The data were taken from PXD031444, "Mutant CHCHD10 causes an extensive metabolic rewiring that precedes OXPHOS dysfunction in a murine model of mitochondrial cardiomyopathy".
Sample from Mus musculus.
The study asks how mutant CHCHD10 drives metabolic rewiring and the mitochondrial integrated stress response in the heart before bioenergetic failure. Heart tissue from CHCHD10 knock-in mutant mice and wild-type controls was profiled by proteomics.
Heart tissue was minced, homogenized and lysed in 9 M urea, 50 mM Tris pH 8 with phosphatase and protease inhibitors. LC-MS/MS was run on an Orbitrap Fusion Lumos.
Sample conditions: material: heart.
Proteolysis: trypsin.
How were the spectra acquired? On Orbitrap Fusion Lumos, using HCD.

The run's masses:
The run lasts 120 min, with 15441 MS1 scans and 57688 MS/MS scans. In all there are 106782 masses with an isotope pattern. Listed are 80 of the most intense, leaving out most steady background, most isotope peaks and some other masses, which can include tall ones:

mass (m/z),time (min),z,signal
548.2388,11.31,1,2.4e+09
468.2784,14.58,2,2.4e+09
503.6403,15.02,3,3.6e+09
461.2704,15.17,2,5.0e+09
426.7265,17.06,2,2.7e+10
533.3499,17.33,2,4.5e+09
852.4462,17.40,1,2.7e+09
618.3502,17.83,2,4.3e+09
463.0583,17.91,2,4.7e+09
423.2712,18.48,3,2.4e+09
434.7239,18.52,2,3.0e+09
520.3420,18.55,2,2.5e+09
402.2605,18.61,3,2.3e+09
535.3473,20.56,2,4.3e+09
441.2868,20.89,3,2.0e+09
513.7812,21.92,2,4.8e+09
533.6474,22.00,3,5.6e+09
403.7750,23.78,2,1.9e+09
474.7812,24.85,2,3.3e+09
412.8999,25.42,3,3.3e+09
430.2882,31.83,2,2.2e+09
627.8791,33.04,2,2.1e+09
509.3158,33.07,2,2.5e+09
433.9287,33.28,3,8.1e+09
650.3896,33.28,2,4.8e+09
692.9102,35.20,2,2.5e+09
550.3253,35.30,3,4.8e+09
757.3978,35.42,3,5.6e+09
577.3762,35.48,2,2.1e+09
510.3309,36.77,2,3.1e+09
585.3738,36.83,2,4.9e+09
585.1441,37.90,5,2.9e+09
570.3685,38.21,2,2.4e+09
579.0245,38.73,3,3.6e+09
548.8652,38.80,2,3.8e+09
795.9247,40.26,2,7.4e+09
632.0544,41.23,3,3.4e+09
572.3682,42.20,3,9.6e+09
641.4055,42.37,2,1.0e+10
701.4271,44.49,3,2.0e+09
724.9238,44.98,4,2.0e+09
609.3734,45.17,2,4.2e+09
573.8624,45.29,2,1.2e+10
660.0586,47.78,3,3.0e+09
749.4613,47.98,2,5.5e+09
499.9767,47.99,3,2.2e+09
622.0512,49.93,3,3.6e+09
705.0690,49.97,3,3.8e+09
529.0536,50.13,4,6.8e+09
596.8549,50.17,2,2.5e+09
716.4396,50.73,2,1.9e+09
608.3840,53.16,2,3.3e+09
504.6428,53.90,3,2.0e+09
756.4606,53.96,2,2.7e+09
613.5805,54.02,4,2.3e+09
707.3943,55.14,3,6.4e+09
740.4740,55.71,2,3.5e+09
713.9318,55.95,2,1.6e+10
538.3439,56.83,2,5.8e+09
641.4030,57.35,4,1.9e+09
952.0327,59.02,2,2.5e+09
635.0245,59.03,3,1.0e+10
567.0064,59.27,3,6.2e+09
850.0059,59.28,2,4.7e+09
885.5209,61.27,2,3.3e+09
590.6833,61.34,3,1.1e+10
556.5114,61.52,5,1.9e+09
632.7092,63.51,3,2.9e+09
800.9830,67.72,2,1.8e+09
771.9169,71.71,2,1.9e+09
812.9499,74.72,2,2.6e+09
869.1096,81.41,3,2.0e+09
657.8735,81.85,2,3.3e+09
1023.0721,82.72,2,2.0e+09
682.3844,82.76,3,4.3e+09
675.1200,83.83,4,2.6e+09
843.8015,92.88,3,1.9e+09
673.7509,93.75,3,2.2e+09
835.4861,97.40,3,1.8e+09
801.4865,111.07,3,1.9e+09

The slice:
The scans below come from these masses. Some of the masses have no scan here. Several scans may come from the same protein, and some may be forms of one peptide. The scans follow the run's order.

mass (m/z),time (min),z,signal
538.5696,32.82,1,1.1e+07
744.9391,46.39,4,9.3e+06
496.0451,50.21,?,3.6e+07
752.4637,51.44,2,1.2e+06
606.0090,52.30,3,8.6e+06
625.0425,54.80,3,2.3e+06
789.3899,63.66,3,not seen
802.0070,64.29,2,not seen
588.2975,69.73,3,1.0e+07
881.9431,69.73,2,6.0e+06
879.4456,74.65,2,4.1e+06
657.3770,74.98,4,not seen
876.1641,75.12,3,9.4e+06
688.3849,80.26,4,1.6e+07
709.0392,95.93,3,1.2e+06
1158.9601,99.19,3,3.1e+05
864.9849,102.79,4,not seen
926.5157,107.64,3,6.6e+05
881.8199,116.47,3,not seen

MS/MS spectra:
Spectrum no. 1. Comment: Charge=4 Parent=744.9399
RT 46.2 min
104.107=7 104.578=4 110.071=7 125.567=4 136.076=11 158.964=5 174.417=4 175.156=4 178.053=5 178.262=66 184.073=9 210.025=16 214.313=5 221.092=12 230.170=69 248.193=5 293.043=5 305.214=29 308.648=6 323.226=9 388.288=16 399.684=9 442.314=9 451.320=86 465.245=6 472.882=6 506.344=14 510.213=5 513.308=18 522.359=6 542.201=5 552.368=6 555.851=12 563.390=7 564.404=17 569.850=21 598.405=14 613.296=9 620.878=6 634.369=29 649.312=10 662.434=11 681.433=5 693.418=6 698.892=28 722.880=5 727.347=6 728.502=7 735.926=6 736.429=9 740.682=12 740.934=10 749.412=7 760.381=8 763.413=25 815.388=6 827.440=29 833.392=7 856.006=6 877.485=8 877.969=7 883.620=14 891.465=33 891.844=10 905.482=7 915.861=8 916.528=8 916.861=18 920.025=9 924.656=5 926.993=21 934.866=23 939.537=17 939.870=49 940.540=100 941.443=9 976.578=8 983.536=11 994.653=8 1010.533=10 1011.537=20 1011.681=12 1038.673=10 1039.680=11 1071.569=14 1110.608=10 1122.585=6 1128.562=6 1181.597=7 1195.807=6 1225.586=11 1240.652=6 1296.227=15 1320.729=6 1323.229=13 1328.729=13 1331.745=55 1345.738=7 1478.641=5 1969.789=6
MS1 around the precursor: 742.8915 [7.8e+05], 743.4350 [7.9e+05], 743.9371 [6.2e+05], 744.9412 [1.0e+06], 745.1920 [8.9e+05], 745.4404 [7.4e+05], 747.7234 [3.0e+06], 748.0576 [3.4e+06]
Interpreted peaks:
| m/z | ion |
|---|---|
| 451.320 | y1 +K(tmtpro) |
| 883.620 | y2 +K(tmtpro) |
| 442.314 | y2++ |
| 1011.681 | y3 +Q |
| 506.344 | y3++ |
| 1195.807 | y5 +AL |
| 598.405 | y5++ |
| 662.434 | y6++ +Q |
| 920.025 | y10++ |
| 976.578 | y11++ +L |
| 465.245 | b1 +(tmtpro)-C(cam) |
| 513.308 | b3++ +K(tmtpro)Q |
| 569.850 | b4++ +L |
| 634.369 | b5++ +E |
| 698.892 | b6++ +E |
| 763.413 | b7++ +E |
| 827.440 | b8++ +Q |
| 891.465 | b9++ +Q |
| 926.993 | b10++ +A |
| 983.536 | b11++ +L |
| 994.653 | y3-NH3 |
| 740.682 | parent-NH3++++ |
| 305.214 | cleaved tag |
| 740.934 | parent-NH3++++ M+1 |
Suggested sequence: (tmtpro)-C(cam)K(tmtpro)QLEEEQQALQK(tmtpro)K(tmtpro)
Confidence in the match: 99%
Other contenders: none in contention

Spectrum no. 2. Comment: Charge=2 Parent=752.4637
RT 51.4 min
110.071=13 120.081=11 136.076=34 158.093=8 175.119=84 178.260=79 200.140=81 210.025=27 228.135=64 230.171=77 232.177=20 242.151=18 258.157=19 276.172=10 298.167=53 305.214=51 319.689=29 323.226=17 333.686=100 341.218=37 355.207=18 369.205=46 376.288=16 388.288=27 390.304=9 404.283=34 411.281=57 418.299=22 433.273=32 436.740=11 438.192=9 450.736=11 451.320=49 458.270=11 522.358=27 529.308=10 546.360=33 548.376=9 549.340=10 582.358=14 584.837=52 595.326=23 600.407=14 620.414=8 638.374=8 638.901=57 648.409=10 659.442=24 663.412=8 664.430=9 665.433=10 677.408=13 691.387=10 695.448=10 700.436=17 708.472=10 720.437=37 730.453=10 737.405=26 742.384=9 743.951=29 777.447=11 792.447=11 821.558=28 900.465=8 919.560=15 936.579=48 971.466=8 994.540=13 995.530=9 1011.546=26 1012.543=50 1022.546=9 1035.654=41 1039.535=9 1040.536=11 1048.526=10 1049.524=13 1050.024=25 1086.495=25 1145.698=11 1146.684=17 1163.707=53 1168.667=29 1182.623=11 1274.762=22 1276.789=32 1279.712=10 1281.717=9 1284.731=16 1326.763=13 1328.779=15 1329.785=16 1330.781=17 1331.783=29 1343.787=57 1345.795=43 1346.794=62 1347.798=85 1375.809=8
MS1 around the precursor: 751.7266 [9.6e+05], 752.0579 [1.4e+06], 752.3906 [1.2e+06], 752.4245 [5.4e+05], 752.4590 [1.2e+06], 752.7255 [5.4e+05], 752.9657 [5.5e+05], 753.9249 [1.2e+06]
Interpreted peaks:
| m/z | ion |
|---|---|
| 175.119 | y1 +R |
| 708.472 | y3 +TK(tmtpro) |
| 821.558 | y4 +L |
| 936.579 | y5 +D |
| 1035.654 | y6 +V |
| 1163.707 | y7 +Q |
| 582.358 | y7++ |
| 1276.789 | y8 +L |
| 638.901 | y8++ |
| 695.448 | y9++ +L |
| 228.135 | b2 +NL |
| 341.218 | b3 +L |
| 158.093 | y1-NH3 |
| 919.560 | y5-NH3 |
| 1145.698 | y7-H2O |
| 1146.684 | y7-NH3 |
| 200.140 | a2 |
| 743.951 | parent-NH3++ |
| 305.214 | cleaved tag |
Suggested sequence: NLLQVDLTK(tmtpro)R
Confidence in the match: 99%
Other contenders: none in contention

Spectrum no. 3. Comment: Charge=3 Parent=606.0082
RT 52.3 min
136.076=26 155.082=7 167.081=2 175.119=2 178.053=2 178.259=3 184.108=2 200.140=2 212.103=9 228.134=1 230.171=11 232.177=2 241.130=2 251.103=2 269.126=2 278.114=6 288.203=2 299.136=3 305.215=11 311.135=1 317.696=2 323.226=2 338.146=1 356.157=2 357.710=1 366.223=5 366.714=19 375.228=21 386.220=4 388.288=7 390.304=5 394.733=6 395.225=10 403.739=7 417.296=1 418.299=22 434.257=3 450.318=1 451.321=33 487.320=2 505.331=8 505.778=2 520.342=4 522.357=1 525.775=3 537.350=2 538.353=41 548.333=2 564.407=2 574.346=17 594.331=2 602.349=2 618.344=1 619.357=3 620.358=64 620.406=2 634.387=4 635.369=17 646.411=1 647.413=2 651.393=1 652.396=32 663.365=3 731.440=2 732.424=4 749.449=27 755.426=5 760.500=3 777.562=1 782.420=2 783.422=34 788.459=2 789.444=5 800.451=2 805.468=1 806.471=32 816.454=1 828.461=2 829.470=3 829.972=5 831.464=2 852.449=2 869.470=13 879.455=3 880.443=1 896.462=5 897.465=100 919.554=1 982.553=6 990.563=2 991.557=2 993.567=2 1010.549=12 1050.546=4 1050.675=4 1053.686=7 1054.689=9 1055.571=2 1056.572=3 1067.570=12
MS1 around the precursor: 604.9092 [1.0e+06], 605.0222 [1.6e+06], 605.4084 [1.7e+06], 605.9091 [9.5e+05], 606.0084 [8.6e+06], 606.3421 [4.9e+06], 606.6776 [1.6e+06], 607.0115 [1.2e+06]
Interpreted peaks:
| m/z | ion |
|---|---|
| 451.321 | y1 +K(tmtpro) |
| 538.353 | y2 +S |
| 652.396 | y3 +N |
| 749.449 | y4 +P |
| 375.228 | y4++ |
| 806.471 | y5 +G |
| 403.739 | y5++ |
| 919.554 | y6 +I |
| 418.299 | b1 +(tmtpro)-L |
| 505.331 | b2 +S |
| 620.358 | b3 +D |
| 783.422 | b4 +Y |
| 897.465 | b5 +N |
| 1010.549 | b6 +I |
| 1067.570 | b7 +G |
| 520.342 | y2-H2O |
| 634.387 | y3-H2O |
| 635.369 | y3-NH3 |
| 317.696 | y3-H2O++ |
| 731.440 | y4-H2O |
| 732.424 | y4-NH3 |
| 366.223 | y4-H2O++ |
| 366.714 | y4-NH3++ |
| 788.459 | y5-H2O |
| 789.444 | y5-NH3 |
| 394.733 | y5-H2O++ |
| 395.225 | y5-NH3++ |
| 487.320 | b2-H2O |
| 602.349 | b3-H2O |
| 879.455 | b5-H2O |
| 880.443 | b5-NH3 |
| 1050.546 | b7-NH3 |
| 390.304 | a1 |
| 755.426 | a4 |
| 869.470 | a5 |
| 982.553 | a6 |
| 155.082 | GP internal |
| 184.108 | PN-CO internal |
| 200.140 | NI-CO internal |
| 212.103 | PN internal |
| 228.134 | NI internal |
| 269.126 | GPN internal |
| 278.114 | YN internal |
| 299.136 | PNS internal |
| 356.157 | GPNS internal |
| 136.076 | Imm-Y |
| 305.215 | cleaved tag |
Suggested sequence: (tmtpro)-LSDYNIGPNSK(tmtpro)
Confidence in the match: 99%
Other contenders: none in contention

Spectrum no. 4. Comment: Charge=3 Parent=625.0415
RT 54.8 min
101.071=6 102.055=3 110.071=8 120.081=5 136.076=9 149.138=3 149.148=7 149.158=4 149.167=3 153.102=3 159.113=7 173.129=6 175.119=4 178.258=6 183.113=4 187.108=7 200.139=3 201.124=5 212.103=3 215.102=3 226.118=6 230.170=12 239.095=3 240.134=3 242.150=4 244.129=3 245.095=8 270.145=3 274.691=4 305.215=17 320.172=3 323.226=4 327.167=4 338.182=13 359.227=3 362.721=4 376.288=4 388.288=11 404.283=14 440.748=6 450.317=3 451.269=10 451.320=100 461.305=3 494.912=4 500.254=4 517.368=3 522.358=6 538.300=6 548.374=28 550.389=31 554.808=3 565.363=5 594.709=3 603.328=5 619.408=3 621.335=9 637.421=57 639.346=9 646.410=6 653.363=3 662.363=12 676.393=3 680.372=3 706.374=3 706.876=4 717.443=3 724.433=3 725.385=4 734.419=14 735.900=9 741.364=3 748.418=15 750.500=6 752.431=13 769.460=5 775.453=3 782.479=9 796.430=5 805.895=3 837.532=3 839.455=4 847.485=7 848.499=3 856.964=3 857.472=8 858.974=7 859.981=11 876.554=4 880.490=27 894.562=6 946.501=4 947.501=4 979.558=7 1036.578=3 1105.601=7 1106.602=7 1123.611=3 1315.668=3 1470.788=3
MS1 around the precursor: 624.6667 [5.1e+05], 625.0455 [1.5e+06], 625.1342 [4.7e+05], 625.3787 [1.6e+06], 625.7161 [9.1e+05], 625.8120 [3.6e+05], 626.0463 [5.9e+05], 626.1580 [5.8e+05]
Interpreted peaks:
| m/z | ion |
|---|---|
| 451.320 | y1 +K(tmtpro) |
| 550.389 | y2 +V |
| 637.421 | y3 +S |
| 750.500 | y4 +L |
| 837.532 | y5 +S |
| 894.562 | y6 +G |
| 201.124 | b2 +VT |
| 338.182 | b3 +H |
| 451.269 | b4 +L |
| 538.300 | b5 +S |
| 639.346 | b6 +T |
| 752.431 | b7 +L |
| 880.490 | b8 +Q |
| 440.748 | b8++ |
| 979.558 | b9 +V |
| 1036.578 | b10 +G |
| 1123.611 | b11 +S |
| 662.363 | b13++ +LS |
| 619.408 | y3-H2O |
| 876.554 | y6-H2O |
| 183.113 | b2-H2O |
| 621.335 | b6-H2O |
| 734.419 | b7-H2O |
| 1105.601 | b11-H2O |
| 653.363 | b13-H2O++ |
| 173.129 | a2 |
| 724.433 | a7 |
| 159.113 | SV-CO internal |
| 187.108 | SV internal |
| 226.118 | VGS-H2O internal |
| 242.150 | LQ internal |
| 244.129 | VGS internal |
| 101.071 | Imm-Q |
| 110.071 | Imm-H |
| 305.215 | cleaved tag |
| 1106.602 | b11-H2O M+1 |
Suggested sequence: VTHLSTLQVGSLSVK(tmtpro)
Confidence in the match: 99%
Other contenders: none in contention

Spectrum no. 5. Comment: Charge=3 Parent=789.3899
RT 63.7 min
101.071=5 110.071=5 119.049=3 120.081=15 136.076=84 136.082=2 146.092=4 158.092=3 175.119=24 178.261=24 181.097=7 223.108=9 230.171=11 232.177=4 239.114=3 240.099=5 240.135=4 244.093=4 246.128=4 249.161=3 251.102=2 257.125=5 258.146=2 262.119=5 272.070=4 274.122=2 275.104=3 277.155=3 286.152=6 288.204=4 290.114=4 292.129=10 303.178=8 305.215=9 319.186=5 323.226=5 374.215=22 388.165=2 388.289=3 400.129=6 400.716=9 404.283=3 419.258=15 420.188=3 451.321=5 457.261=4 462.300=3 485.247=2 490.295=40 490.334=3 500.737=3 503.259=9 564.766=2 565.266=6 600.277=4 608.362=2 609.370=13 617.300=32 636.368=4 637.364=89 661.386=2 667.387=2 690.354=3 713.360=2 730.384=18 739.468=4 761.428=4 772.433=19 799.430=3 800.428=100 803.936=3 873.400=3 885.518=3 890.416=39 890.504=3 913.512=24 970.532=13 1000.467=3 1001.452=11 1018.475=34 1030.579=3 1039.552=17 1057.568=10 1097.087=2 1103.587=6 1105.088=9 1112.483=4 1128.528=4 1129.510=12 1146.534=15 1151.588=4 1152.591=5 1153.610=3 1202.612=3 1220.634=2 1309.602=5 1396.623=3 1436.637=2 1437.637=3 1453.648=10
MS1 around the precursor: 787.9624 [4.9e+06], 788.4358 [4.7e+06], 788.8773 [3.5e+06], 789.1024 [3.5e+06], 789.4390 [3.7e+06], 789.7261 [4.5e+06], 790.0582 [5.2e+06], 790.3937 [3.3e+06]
Interpreted peaks:
| m/z | ion |
|---|---|
| 175.119 | y1 +R |
| 303.178 | y2 +Q |
| 374.215 | y3 +A |
| 503.259 | y4 +E |
| 617.300 | y5 +N |
| 730.384 | y6 +I |
| 890.416 | y7 +C(cam) |
| 1018.475 | y8 +Q |
| 1146.534 | y9 +Q |
| 1309.602 | y10 +Y |
| 1396.623 | y11 +S |
| 1453.648 | y12 +G |
| 419.258 | b1 +(tmtpro)-N |
| 490.295 | b2 +A |
| 637.364 | b3 +F |
| 800.428 | b4 +Y |
| 913.512 | b5 +I |
| 970.532 | b6 +G |
| 1057.568 | b7 +S |
| 1220.634 | b8 +Y |
| 158.092 | y1-NH3 |
| 286.152 | y2-NH3 |
| 485.247 | y4-H2O |
| 600.277 | y5-NH3 |
| 713.360 | y6-NH3 |
| 1000.467 | y8-H2O |
| 1001.452 | y8-NH3 |
| 500.737 | y8-H2O++ |
| 1128.528 | y9-H2O |
| 1129.510 | y9-NH3 |
| 564.766 | y9-H2O++ |
| 1039.552 | b7-H2O |
| 1202.612 | b8-H2O |
| 462.300 | a2 |
| 609.370 | a3 |
| 772.433 | a4 |
| 885.518 | a5 |
| 223.108 | SY-CO internal |
| 240.135 | IGS-H2O internal |
| 244.093 | NE internal |
| 246.128 | C(cam)I-CO internal |
| 249.161 | YI-CO internal |
| 251.102 | SY internal |
| 257.125 | QQ internal |
| 258.146 | IGS internal |
| 274.122 | C(cam)I internal |
| 277.155 | YI internal |
| 292.129 | YQ internal |
| 388.165 | C(cam)IN internal |
| 420.188 | YQQ internal |
| 101.071 | Imm-Q |
| 120.081 | Imm-F |
| 136.076 | Imm-Y |
| 305.215 | cleaved tag |
Suggested sequence: (tmtpro)-NAFYIGSYQQC(cam)INEAQR
Confidence in the match: 99%
Other contenders: none in contention

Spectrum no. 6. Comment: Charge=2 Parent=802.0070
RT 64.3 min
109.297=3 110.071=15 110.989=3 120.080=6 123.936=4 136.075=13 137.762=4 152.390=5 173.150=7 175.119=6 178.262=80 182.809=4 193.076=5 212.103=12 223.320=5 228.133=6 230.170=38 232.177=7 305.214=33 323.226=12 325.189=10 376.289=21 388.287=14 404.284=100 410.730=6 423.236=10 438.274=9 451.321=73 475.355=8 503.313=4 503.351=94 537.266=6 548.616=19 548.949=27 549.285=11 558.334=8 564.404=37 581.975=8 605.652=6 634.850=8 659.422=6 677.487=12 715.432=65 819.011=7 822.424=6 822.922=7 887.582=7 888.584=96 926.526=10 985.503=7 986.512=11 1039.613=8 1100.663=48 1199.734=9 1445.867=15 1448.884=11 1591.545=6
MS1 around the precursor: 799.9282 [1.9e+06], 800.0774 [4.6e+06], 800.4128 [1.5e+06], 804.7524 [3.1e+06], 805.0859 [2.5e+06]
Interpreted peaks:
| m/z | ion |
|---|---|
| 451.321 | y1 +K(tmtpro) |
| 564.404 | y2 +I |
| 677.487 | y3 +I |
| 888.584 | y5 +PN |
| 1100.663 | y7 +PD |
| 1199.734 | y8 +V |
| 404.284 | b1 +(tmtpro)-V |
| 503.351 | b2 +V |
| 715.432 | b4 +PD |
| 926.526 | b6 +PN |
| 1039.613 | b7 +I |
| 376.289 | a1 |
| 475.355 | a2 |
| 212.103 | PN internal |
| 228.133 | NI internal |
| 325.189 | PNI internal |
| 438.274 | PNII internal |
| 537.266 | PDPNI internal |
| 305.214 | cleaved tag |
Suggested sequence: (tmtpro)-VVPDPNIIK(tmtpro)
Confidence in the match: 99%
Other contenders: none in contention

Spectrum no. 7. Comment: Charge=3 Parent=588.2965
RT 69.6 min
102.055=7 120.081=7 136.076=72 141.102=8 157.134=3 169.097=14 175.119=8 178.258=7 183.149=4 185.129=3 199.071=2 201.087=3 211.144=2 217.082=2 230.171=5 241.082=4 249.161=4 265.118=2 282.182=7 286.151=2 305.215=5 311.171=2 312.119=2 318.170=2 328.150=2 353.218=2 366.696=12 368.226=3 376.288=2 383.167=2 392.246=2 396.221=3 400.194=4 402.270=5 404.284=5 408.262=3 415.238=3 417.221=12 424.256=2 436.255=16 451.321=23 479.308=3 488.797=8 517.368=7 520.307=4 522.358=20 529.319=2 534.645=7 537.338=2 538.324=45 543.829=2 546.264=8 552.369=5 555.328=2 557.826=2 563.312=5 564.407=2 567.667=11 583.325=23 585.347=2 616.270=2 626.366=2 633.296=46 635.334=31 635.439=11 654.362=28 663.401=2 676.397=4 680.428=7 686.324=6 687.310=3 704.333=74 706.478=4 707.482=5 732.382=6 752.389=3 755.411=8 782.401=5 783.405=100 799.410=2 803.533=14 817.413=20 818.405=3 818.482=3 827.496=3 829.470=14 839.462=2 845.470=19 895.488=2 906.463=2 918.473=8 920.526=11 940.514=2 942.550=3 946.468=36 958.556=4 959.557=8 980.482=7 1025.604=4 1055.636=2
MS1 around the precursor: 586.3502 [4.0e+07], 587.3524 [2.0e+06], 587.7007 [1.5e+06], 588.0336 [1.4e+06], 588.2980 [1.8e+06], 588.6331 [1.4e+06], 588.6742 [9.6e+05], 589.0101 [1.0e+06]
Interpreted peaks:
| m/z | ion |
|---|---|
| 175.119 | y1 +R |
| 417.221 | y3 +NQ |
| 546.264 | y4 +E |
| 633.296 | y5 +S |
| 704.333 | y6 +A |
| 817.413 | y7 +L |
| 980.482 | y8 +Y |
| 436.255 | b1 +(tmtpro)-M |
| 583.325 | b2 +F |
| 654.362 | b3 +A |
| 783.405 | b4 +E |
| 946.468 | b5 +Y |
| 286.151 | y2-NH3 |
| 400.194 | y3-NH3 |
| 616.270 | y5-NH3 |
| 686.324 | y6-H2O |
| 687.310 | y6-NH3 |
| 799.410 | y7-H2O |
| 408.262 | a1 |
| 555.328 | a2 |
| 626.366 | a3 |
| 755.411 | a4 |
| 918.473 | a5 |
| 157.134 | LA-CO internal |
| 185.129 | LA internal |
| 199.071 | SE-H2O internal |
| 201.087 | AE internal |
| 217.082 | SE internal |
| 102.055 | Imm-E |
| 120.081 | Imm-F |
| 136.076 | Imm-Y |
| 305.215 | cleaved tag |
Suggested sequence: (tmtpro)-MFAEYLASENQR
Confidence in the match: 99%
Other contenders: none in contention

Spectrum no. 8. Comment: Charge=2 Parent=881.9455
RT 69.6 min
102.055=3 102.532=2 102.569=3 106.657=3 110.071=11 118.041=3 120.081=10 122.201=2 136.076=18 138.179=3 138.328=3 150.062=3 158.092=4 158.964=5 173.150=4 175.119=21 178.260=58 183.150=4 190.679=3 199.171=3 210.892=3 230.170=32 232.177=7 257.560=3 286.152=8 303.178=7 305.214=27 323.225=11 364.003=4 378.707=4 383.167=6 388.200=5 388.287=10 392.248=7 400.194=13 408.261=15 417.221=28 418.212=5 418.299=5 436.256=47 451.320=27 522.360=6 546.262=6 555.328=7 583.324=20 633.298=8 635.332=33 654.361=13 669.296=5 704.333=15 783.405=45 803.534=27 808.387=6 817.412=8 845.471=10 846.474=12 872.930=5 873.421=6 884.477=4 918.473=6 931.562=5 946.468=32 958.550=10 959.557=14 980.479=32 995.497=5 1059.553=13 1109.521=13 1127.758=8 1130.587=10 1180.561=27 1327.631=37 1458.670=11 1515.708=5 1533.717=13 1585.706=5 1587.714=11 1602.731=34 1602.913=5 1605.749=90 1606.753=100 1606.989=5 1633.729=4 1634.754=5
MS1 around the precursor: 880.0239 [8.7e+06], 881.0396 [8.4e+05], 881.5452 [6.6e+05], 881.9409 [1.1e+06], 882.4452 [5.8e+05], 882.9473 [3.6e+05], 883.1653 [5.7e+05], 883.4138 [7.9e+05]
Same neutral mass as scan 7, at another charge and at about the same time. Recurring here: that scan's b5, y1, y3, y4, y5, y6, y7 and y8.
Interpreted peaks:
| m/z | ion |
|---|---|
| 175.119 | y1 +R |
| 303.178 | y2 +Q |
| 417.221 | y3 +N |
| 546.262 | y4 +E |
| 633.298 | y5 +S |
| 704.333 | y6 +A |
| 817.412 | y7 +L |
| 980.479 | y8 +Y |
| 1109.521 | y9 +E |
| 1180.561 | y10 +A |
| 1327.631 | y11 +F |
| 436.256 | b1 +(tmtpro)-M |
| 583.324 | b2 +F |
| 654.361 | b3 +A |
| 783.405 | b4 +E |
| 946.468 | b5 +Y |
| 1059.553 | b6 +L |
| 1130.587 | b7 +A |
| 158.092 | y1-NH3 |
| 286.152 | y2-NH3 |
| 400.194 | y3-NH3 |
| 408.261 | a1 |
| 555.328 | a2 |
| 918.473 | a5 |
| 872.930 | parent-H2O++ |
| 102.055 | Imm-E |
| 120.081 | Imm-F |
| 136.076 | Imm-Y |
| 305.214 | cleaved tag |
Suggested sequence: (tmtpro)-MFAEYLASENQR
Confidence in the match: 99%
Other contenders: none in contention
Probable co-eluting peptide: (tmtpro)-SQDPIIPALAK(tmtpro)/2 at m/z 881.05, with y1 451.320, y2 522.360, b3 635.332, y5 803.534, b5 845.471, b6 958.550

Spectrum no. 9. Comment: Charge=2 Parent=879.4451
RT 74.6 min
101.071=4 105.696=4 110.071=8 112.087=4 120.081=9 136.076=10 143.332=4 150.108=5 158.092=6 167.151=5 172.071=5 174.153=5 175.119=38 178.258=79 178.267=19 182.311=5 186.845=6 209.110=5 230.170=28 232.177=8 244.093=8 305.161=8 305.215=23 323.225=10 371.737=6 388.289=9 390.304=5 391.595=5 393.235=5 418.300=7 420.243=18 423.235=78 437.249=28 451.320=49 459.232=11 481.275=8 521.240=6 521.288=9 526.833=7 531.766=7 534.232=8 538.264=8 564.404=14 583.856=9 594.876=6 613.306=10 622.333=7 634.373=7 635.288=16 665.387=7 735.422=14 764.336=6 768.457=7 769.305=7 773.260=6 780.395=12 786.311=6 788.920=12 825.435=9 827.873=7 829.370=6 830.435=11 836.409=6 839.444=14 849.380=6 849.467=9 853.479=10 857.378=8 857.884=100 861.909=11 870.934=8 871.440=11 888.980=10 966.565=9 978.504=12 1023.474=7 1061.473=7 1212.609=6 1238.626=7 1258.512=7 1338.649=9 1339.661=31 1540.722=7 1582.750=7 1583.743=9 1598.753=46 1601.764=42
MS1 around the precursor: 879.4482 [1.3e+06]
Interpreted peaks:
| m/z | ion |
|---|---|
| 175.119 | y1 +R |
| 423.235 | y3 +TF |
| 538.264 | y4 +D |
| 780.395 | y6 +IE |
| 1023.474 | y8 +NE |
| 1338.649 | y11 +TTI |
| 420.243 | b1 +(tmtpro)-D |
| 521.288 | b2 +T |
| 622.333 | b3 +T |
| 735.422 | b4 +I |
| 849.467 | b5 +N |
| 978.504 | b6 +E |
| 158.092 | y1-NH3 |
| 305.161 | y2-NH3 |
| 521.240 | y4-NH3 |
| 870.934 | parent-NH3++ |
| 112.087 | Imm-R-NH3 |
| 120.081 | Imm-F |
| 305.215 | cleaved tag |
| 871.440 | parent-NH3++ M+1 |
Suggested sequence: (tmtpro)-DTTINEIEDTFR
Confidence in the match: 99%
Other contenders: none in contention

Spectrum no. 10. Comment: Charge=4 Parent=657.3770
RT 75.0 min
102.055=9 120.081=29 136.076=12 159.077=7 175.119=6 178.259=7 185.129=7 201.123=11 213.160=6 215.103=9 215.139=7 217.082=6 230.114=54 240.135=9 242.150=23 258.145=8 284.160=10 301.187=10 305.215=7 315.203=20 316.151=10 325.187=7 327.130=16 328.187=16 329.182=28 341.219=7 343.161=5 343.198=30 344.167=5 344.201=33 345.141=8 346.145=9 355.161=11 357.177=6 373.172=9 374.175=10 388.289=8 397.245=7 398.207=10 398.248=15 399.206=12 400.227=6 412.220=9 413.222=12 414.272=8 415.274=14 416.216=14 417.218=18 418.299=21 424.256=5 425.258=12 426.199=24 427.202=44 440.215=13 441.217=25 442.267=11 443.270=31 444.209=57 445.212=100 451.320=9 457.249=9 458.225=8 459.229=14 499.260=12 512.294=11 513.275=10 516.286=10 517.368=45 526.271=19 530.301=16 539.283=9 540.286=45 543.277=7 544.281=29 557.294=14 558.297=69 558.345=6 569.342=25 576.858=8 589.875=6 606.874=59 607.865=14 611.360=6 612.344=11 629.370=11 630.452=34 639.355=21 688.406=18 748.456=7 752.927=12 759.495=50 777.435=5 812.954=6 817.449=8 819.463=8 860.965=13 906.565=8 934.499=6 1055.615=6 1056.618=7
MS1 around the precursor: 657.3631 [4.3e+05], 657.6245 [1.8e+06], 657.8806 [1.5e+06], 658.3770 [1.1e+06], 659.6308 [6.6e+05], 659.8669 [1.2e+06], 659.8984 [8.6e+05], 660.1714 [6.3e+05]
Interpreted peaks:
| m/z | ion |
|---|---|
| 175.119 | y1 +R |
| 569.342 | y5 |
| 558.345 | y7++ +NK(tmtpro) |
| 606.874 | y8++ +P |
| 688.406 | y9++ +Y |
| 752.927 | y10++ +E |
| 817.449 | y11++ +E |
| 860.965 | y12++ +S |
| 934.499 | y13++ +F |
| 418.299 | b1 +(tmtpro)-L |
| 517.368 | b2 +V |
| 630.452 | b3 +I |
| 759.495 | b4 +E |
| 906.565 | b5 +F |
| 102.055 | Imm-E |
| 120.081 | Imm-F |
| 136.076 | Imm-Y |
| 305.215 | cleaved tag |
Suggested sequence: (tmtpro)-LVIEFSEEYPNK(tmtpro)PPTVR
Confidence in the match: 99%
Other contenders: none in contention

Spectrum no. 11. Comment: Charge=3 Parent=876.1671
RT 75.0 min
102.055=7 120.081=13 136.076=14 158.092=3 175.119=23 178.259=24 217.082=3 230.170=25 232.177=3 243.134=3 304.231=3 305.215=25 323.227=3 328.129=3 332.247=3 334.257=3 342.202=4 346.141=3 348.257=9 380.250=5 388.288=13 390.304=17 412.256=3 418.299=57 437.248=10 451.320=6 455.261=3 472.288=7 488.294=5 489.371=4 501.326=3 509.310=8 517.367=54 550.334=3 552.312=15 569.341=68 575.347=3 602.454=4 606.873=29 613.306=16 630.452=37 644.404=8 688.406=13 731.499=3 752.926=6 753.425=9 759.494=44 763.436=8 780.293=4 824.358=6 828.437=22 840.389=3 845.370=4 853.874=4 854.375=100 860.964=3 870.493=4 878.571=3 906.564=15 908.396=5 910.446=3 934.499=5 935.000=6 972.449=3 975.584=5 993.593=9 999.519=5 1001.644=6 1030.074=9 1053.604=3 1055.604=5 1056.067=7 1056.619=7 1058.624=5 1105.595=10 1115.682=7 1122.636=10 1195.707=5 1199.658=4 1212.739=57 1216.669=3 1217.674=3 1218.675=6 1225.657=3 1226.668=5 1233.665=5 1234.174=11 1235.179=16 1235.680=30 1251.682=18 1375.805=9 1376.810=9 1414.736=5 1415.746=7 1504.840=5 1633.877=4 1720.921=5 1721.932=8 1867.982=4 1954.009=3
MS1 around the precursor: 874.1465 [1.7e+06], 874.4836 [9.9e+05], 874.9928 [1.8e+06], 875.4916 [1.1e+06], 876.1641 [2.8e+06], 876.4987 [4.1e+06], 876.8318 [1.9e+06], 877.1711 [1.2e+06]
Same neutral mass as scan 10, in a different charge state and at about the same time. Shared peaks include scan 10's b5, y1, y5, y8++, y9++, y10++, y12++ and y13++.
Interpreted peaks:
| m/z | ion |
|---|---|
| 175.119 | y1 +R |
| 472.288 | y4 +PTV |
| 569.341 | y5 +P |
| 1001.644 | y6 +K(tmtpro) |
| 501.326 | y6++ |
| 1115.682 | y7 +N |
| 1212.739 | y8 +P |
| 606.873 | y8++ |
| 1375.805 | y9 +Y |
| 688.406 | y9++ |
| 1504.840 | y10 +E |
| 752.926 | y10++ |
| 1633.877 | y11 +E |
| 1720.921 | y12 +S |
| 860.964 | y12++ |
| 1867.982 | y13 +F |
| 934.499 | y13++ |
| 418.299 | b1 +(tmtpro)-L |
| 517.367 | b2 +V |
| 630.452 | b3 +I |
| 759.494 | b4 +E |
| 906.564 | b5 +F |
| 993.593 | b6 +S |
| 1122.636 | b7 +E |
| 1251.682 | b8 +E |
| 1414.736 | b9 +Y |
| 158.092 | y1-NH3 |
| 455.261 | y4-NH3 |
| 552.312 | y5-NH3 |
| 1195.707 | y8-NH3 |
| 975.584 | b6-H2O |
| 1233.665 | b8-H2O |
| 1217.674 | b16-H2O++ |
| 390.304 | a1 |
| 489.371 | a2 |
| 602.454 | a3 |
| 731.499 | a4 |
| 878.571 | a5 |
| 870.493 | parent-NH3+++ |
| 217.082 | SE internal |
| 243.134 | IE internal |
| 342.202 | VIE internal |
| 644.404 | PNK(tmtpro) internal |
| 102.055 | Imm-E |
| 120.081 | Imm-F |
| 136.076 | Imm-Y |
| 305.215 | cleaved tag |
| 753.425 | y10++ M+1 |
| 935.000 | y13++ M+1 |
| 1376.810 | y9 M+1 |
| 1415.746 | b9 M+1 |
| 1721.932 | y12 M+1 |
Suggested sequence: (tmtpro)-LVIEFSEEYPNK(tmtpro)PPTVR
Confidence in the match: 99%
Other contenders: none in contention

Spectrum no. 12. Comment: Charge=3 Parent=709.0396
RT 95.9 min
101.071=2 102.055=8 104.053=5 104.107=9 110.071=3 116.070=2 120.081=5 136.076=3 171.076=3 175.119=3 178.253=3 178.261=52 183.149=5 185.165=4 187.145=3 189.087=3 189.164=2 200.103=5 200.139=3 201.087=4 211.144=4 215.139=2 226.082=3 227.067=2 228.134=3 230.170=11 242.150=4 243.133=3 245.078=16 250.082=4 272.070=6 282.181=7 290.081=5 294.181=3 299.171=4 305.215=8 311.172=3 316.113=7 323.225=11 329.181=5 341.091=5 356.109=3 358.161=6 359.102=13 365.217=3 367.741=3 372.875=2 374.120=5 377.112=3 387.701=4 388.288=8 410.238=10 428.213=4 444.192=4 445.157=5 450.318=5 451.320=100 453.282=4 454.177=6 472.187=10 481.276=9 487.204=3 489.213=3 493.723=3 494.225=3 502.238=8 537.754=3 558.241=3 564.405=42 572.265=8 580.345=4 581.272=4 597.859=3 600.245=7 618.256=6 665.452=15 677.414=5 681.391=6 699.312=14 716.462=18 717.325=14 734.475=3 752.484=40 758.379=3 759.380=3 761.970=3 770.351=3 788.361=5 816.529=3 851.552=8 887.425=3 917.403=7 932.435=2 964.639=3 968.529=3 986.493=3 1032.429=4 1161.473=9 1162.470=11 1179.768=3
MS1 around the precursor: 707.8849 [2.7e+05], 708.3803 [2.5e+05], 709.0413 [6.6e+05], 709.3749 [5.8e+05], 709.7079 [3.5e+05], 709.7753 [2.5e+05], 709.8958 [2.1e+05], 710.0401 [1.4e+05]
Interpreted peaks:
| m/z | ion |
|---|---|
| 451.320 | y1 +K(tmtpro) |
| 564.405 | y2 +L |
| 665.452 | y3 +T |
| 752.484 | y4 +S |
| 851.552 | y5 +V |
| 964.639 | y6 +L |
| 290.081 | b2 +EC(cam) |
| 377.112 | b3 +S |
| 618.256 | b5 +LQ |
| 717.325 | b6 +V |
| 788.361 | b7 +A |
| 917.403 | b8 +E |
| 1032.429 | b9 +D |
| 1161.473 | b10 +E |
| 734.475 | y4-H2O |
| 367.741 | y4-H2O++ |
| 272.070 | b2-H2O |
| 359.102 | b3-H2O |
| 472.187 | b4-H2O |
| 600.245 | b5-H2O |
| 699.312 | b6-H2O |
| 770.351 | b7-H2O |
| 102.055 | a1 |
| 171.076 | ST-H2O internal |
| 187.145 | TL-CO internal |
| 189.087 | ST internal |
| 200.139 | QV-CO internal |
| 201.087 | AE internal |
| 215.139 | TL internal |
| 227.067 | ED-H2O internal |
| 228.134 | QV internal |
| 242.150 | LQ internal |
| 243.133 | EL internal |
| 245.078 | ED internal |
| 299.171 | QVA internal |
| 311.172 | SLQ-H2O internal |
| 316.113 | AED internal |
| 329.181 | SLQ internal |
| 356.109 | EDE-H2O internal |
| 358.161 | DEL internal |
| 374.120 | EDE internal |
| 428.213 | QVAE internal |
| 445.157 | AEDE internal |
| 487.204 | EDEL internal |
| 489.213 | C(cam)SLQ internal |
| 101.071 | Imm-Q |
| 305.215 | cleaved tag |
| 1162.470 | b10 M+1 |
Suggested sequence: EC(cam)SLQVAEDELVSTLK(tmtpro)
Confidence in the match: 99%
Other contenders: none in contention

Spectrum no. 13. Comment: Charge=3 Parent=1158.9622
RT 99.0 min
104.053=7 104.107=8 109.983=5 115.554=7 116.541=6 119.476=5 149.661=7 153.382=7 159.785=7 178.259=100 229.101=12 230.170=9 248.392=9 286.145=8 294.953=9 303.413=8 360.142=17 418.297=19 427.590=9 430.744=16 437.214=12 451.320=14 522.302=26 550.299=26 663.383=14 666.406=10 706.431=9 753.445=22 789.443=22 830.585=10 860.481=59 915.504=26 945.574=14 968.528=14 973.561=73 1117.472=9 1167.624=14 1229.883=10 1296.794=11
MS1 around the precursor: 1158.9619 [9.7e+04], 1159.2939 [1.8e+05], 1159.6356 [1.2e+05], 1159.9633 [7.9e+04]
Interpreted peaks:
| m/z | ion |
|---|---|
| 451.320 | y1 +K(tmtpro) |
| 666.406 | y4 +GTG |
| 753.445 | y5 +S |
| 968.528 | y7 +SQ |
| 1167.624 | y9 +AQ |
| 915.504 | y15++ |
| 418.297 | b1 +(tmtpro)-I |
| 789.443 | b4 +QEN |
| 860.481 | b5 +A |
| 973.561 | b6 +L |
| 229.101 | PM internal |
| 360.142 | PMM internal |
| 437.214 | PPQN internal |
| 550.299 | PPQNL internal |
| 663.383 | PPQNLI internal |
| 104.053 | Imm-M |
Suggested sequence: (tmtpro)-IQENALPMMLAEPPQNLIAQSQSGTGK(tmtpro)
Confidence in the match: 90%
Other contenders: none in contention

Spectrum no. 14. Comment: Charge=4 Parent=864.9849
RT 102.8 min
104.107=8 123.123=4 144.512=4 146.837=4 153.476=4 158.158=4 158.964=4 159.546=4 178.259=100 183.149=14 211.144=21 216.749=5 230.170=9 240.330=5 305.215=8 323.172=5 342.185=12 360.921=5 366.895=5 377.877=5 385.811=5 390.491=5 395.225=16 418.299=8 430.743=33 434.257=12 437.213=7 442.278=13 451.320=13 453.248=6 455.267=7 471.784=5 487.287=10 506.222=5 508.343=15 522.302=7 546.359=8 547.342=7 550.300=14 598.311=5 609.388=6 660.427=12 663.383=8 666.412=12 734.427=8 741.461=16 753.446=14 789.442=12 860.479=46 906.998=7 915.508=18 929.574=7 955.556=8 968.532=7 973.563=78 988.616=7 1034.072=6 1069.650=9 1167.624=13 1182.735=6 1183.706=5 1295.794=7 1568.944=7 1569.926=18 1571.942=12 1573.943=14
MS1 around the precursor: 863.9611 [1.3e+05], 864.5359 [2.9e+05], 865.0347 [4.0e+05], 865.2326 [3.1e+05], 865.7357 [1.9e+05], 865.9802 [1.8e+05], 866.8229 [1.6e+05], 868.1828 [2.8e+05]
Interpreted peaks:
| m/z | ion |
|---|---|
| 451.320 | y1 +K(tmtpro) |
| 508.343 | y2 +G |
| 609.388 | y3 +T |
| 666.412 | y4 +G |
| 753.446 | y5 +S |
| 968.532 | y7 +SQ |
| 1167.624 | y9 +AQ |
| 915.508 | y15++ |
| 418.299 | b1 +(tmtpro)-I |
| 546.359 | b2 +Q |
| 789.442 | b4 +EN |
| 860.479 | b5 +A |
| 973.563 | b6 +L |
| 1183.706 | b8 +PL |
| 906.998 | y15-NH3++ |
| 955.556 | b6-H2O |
| 323.172 | PPQ internal |
| 342.185 | PLM internal |
| 437.213 | PPQN internal |
| 453.248 | PQNL internal |
| 455.267 | LPLM internal |
| 550.300 | PPQNL internal |
| 663.383 | PPQNLI internal |
| 305.215 | cleaved tag |
Suggested sequence: (tmtpro)-IQENALPLMLAEPPQNLIAQSQSGTGK(tmtpro)
Confidence in the match: 99%
Other contenders: none in contention

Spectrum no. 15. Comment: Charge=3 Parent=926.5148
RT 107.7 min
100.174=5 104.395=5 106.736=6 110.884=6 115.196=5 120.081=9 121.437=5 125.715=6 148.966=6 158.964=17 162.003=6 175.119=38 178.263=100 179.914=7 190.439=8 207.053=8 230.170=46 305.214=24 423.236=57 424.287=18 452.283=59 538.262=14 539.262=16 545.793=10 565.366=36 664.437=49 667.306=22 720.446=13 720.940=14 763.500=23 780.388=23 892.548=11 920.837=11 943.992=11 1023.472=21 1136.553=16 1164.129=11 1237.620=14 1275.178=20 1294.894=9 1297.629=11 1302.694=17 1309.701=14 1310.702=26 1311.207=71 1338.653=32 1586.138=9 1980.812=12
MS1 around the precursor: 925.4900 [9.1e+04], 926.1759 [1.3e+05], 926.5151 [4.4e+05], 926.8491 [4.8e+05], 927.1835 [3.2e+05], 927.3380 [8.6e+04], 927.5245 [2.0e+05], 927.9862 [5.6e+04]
Compared with scan 9, the neutral mass is about 1019.65 Da heavier. The peaks in common include that scan's y1, y3, y4, y6, y8 and y11.
Interpreted peaks:
| m/z | ion |
|---|---|
| 175.119 | y1 +R |
| 423.236 | y3 +TF |
| 538.262 | y4 +D |
| 667.306 | y5 +E |
| 780.388 | y6 +I |
| 1023.472 | y8 +NE |
| 1136.553 | y9 +I |
| 1338.653 | y11 +TT |
| 452.283 | b1 +(tmtpro)-F |
| 565.366 | b2 +L |
| 664.437 | b3 +V |
| 763.500 | b4 +V |
| 892.548 | b5 +E |
| 720.446 | b7++ +K(tmtpro)D |
| 424.287 | a1 |
| 920.837 | parent-NH3+++ |
| 120.081 | Imm-F |
| 305.214 | cleaved tag |
Suggested sequence: (tmtpro)-FLVVEK(tmtpro)DTTINEIEDTFR
Confidence in the match: 99%
Other contenders: none in contention

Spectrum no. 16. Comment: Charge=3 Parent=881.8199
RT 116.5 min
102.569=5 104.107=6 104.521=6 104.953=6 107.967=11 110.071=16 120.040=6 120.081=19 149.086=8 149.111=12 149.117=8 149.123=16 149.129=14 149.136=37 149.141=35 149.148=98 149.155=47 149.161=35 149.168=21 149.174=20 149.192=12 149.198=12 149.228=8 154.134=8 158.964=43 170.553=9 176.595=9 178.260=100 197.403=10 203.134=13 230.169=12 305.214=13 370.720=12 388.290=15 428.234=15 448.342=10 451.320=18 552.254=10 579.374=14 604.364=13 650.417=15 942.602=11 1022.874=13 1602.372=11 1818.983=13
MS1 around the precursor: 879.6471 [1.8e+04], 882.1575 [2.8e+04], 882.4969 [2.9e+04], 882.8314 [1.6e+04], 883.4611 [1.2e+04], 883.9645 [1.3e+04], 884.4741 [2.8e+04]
Interpreted peaks: no assignments
Suggested sequence: not identified

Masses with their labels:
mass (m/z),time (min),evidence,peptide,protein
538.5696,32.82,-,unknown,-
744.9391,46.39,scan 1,(tmtpro)-C(cam)K(tmtpro)QLEEEQQALQK(tmtpro)K(tmtpro),Tpm2
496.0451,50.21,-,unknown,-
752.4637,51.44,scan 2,NLLQVDLTK(tmtpro)R,Prkaca (or a close relative)
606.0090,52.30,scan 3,(tmtpro)-LSDYNIGPNSK(tmtpro),Ubl4a
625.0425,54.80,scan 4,VTHLSTLQVGSLSVK(tmtpro),Hagh
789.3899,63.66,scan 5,(tmtpro)-NAFYIGSYQQC(cam)INEAQR,Cope
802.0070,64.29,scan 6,(tmtpro)-VVPDPNIIK(tmtpro),Ddx19a
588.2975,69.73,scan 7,(tmtpro)-MFAEYLASENQR,Cope
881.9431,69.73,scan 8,(tmtpro)-MFAEYLASENQR,Cope
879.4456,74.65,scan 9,(tmtpro)-DTTINEIEDTFR,Atp6v1f
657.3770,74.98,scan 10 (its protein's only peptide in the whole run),(tmtpro)-LVIEFSEEYPNK(tmtpro)PPTVR,Ube2b (rests on one peptide)
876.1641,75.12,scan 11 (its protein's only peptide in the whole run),(tmtpro)-LVIEFSEEYPNK(tmtpro)PPTVR,Ube2b (rests on one peptide)
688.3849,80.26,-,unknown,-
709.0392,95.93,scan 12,EC(cam)SLQVAEDELVSTLK(tmtpro),Ubl4a
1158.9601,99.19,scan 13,(tmtpro)-IQENALPMMLAEPPQNLIAQSQSGTGK(tmtpro),Ddx19a
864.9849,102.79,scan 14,(tmtpro)-IQENALPLMLAEPPQNLIAQSQSGTGK(tmtpro),a variant or close relative of Ddx19a
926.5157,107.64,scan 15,(tmtpro)-FLVVEK(tmtpro)DTTINEIEDTFR,Atp6v1f
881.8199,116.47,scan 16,unknown,-

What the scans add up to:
- Scans 3 and 12: 2 peptides of Ubiquitin-like protein 4A (Ubl4a, P21126). These scans cover residues 12-27 and 56-66 of its 157 residues.
- Scans 5, 7 and 8: 2 peptides of Coatomer subunit epsilon (Cope, O89079). These scans cover residues 24-40 and 86-97 of its 308 residues.
- Scans 6, 13 and 14: 3 peptides of ATP-dependent RNA helicase DDX19A (Ddx19a, Q61655) or of its close relatives.
- Scans 9 and 15: 2 peptides of V-type proton ATPase subunit F (Atp6v1f, Q9D1K2). These scans cover residues 36-53 of its 119 residues.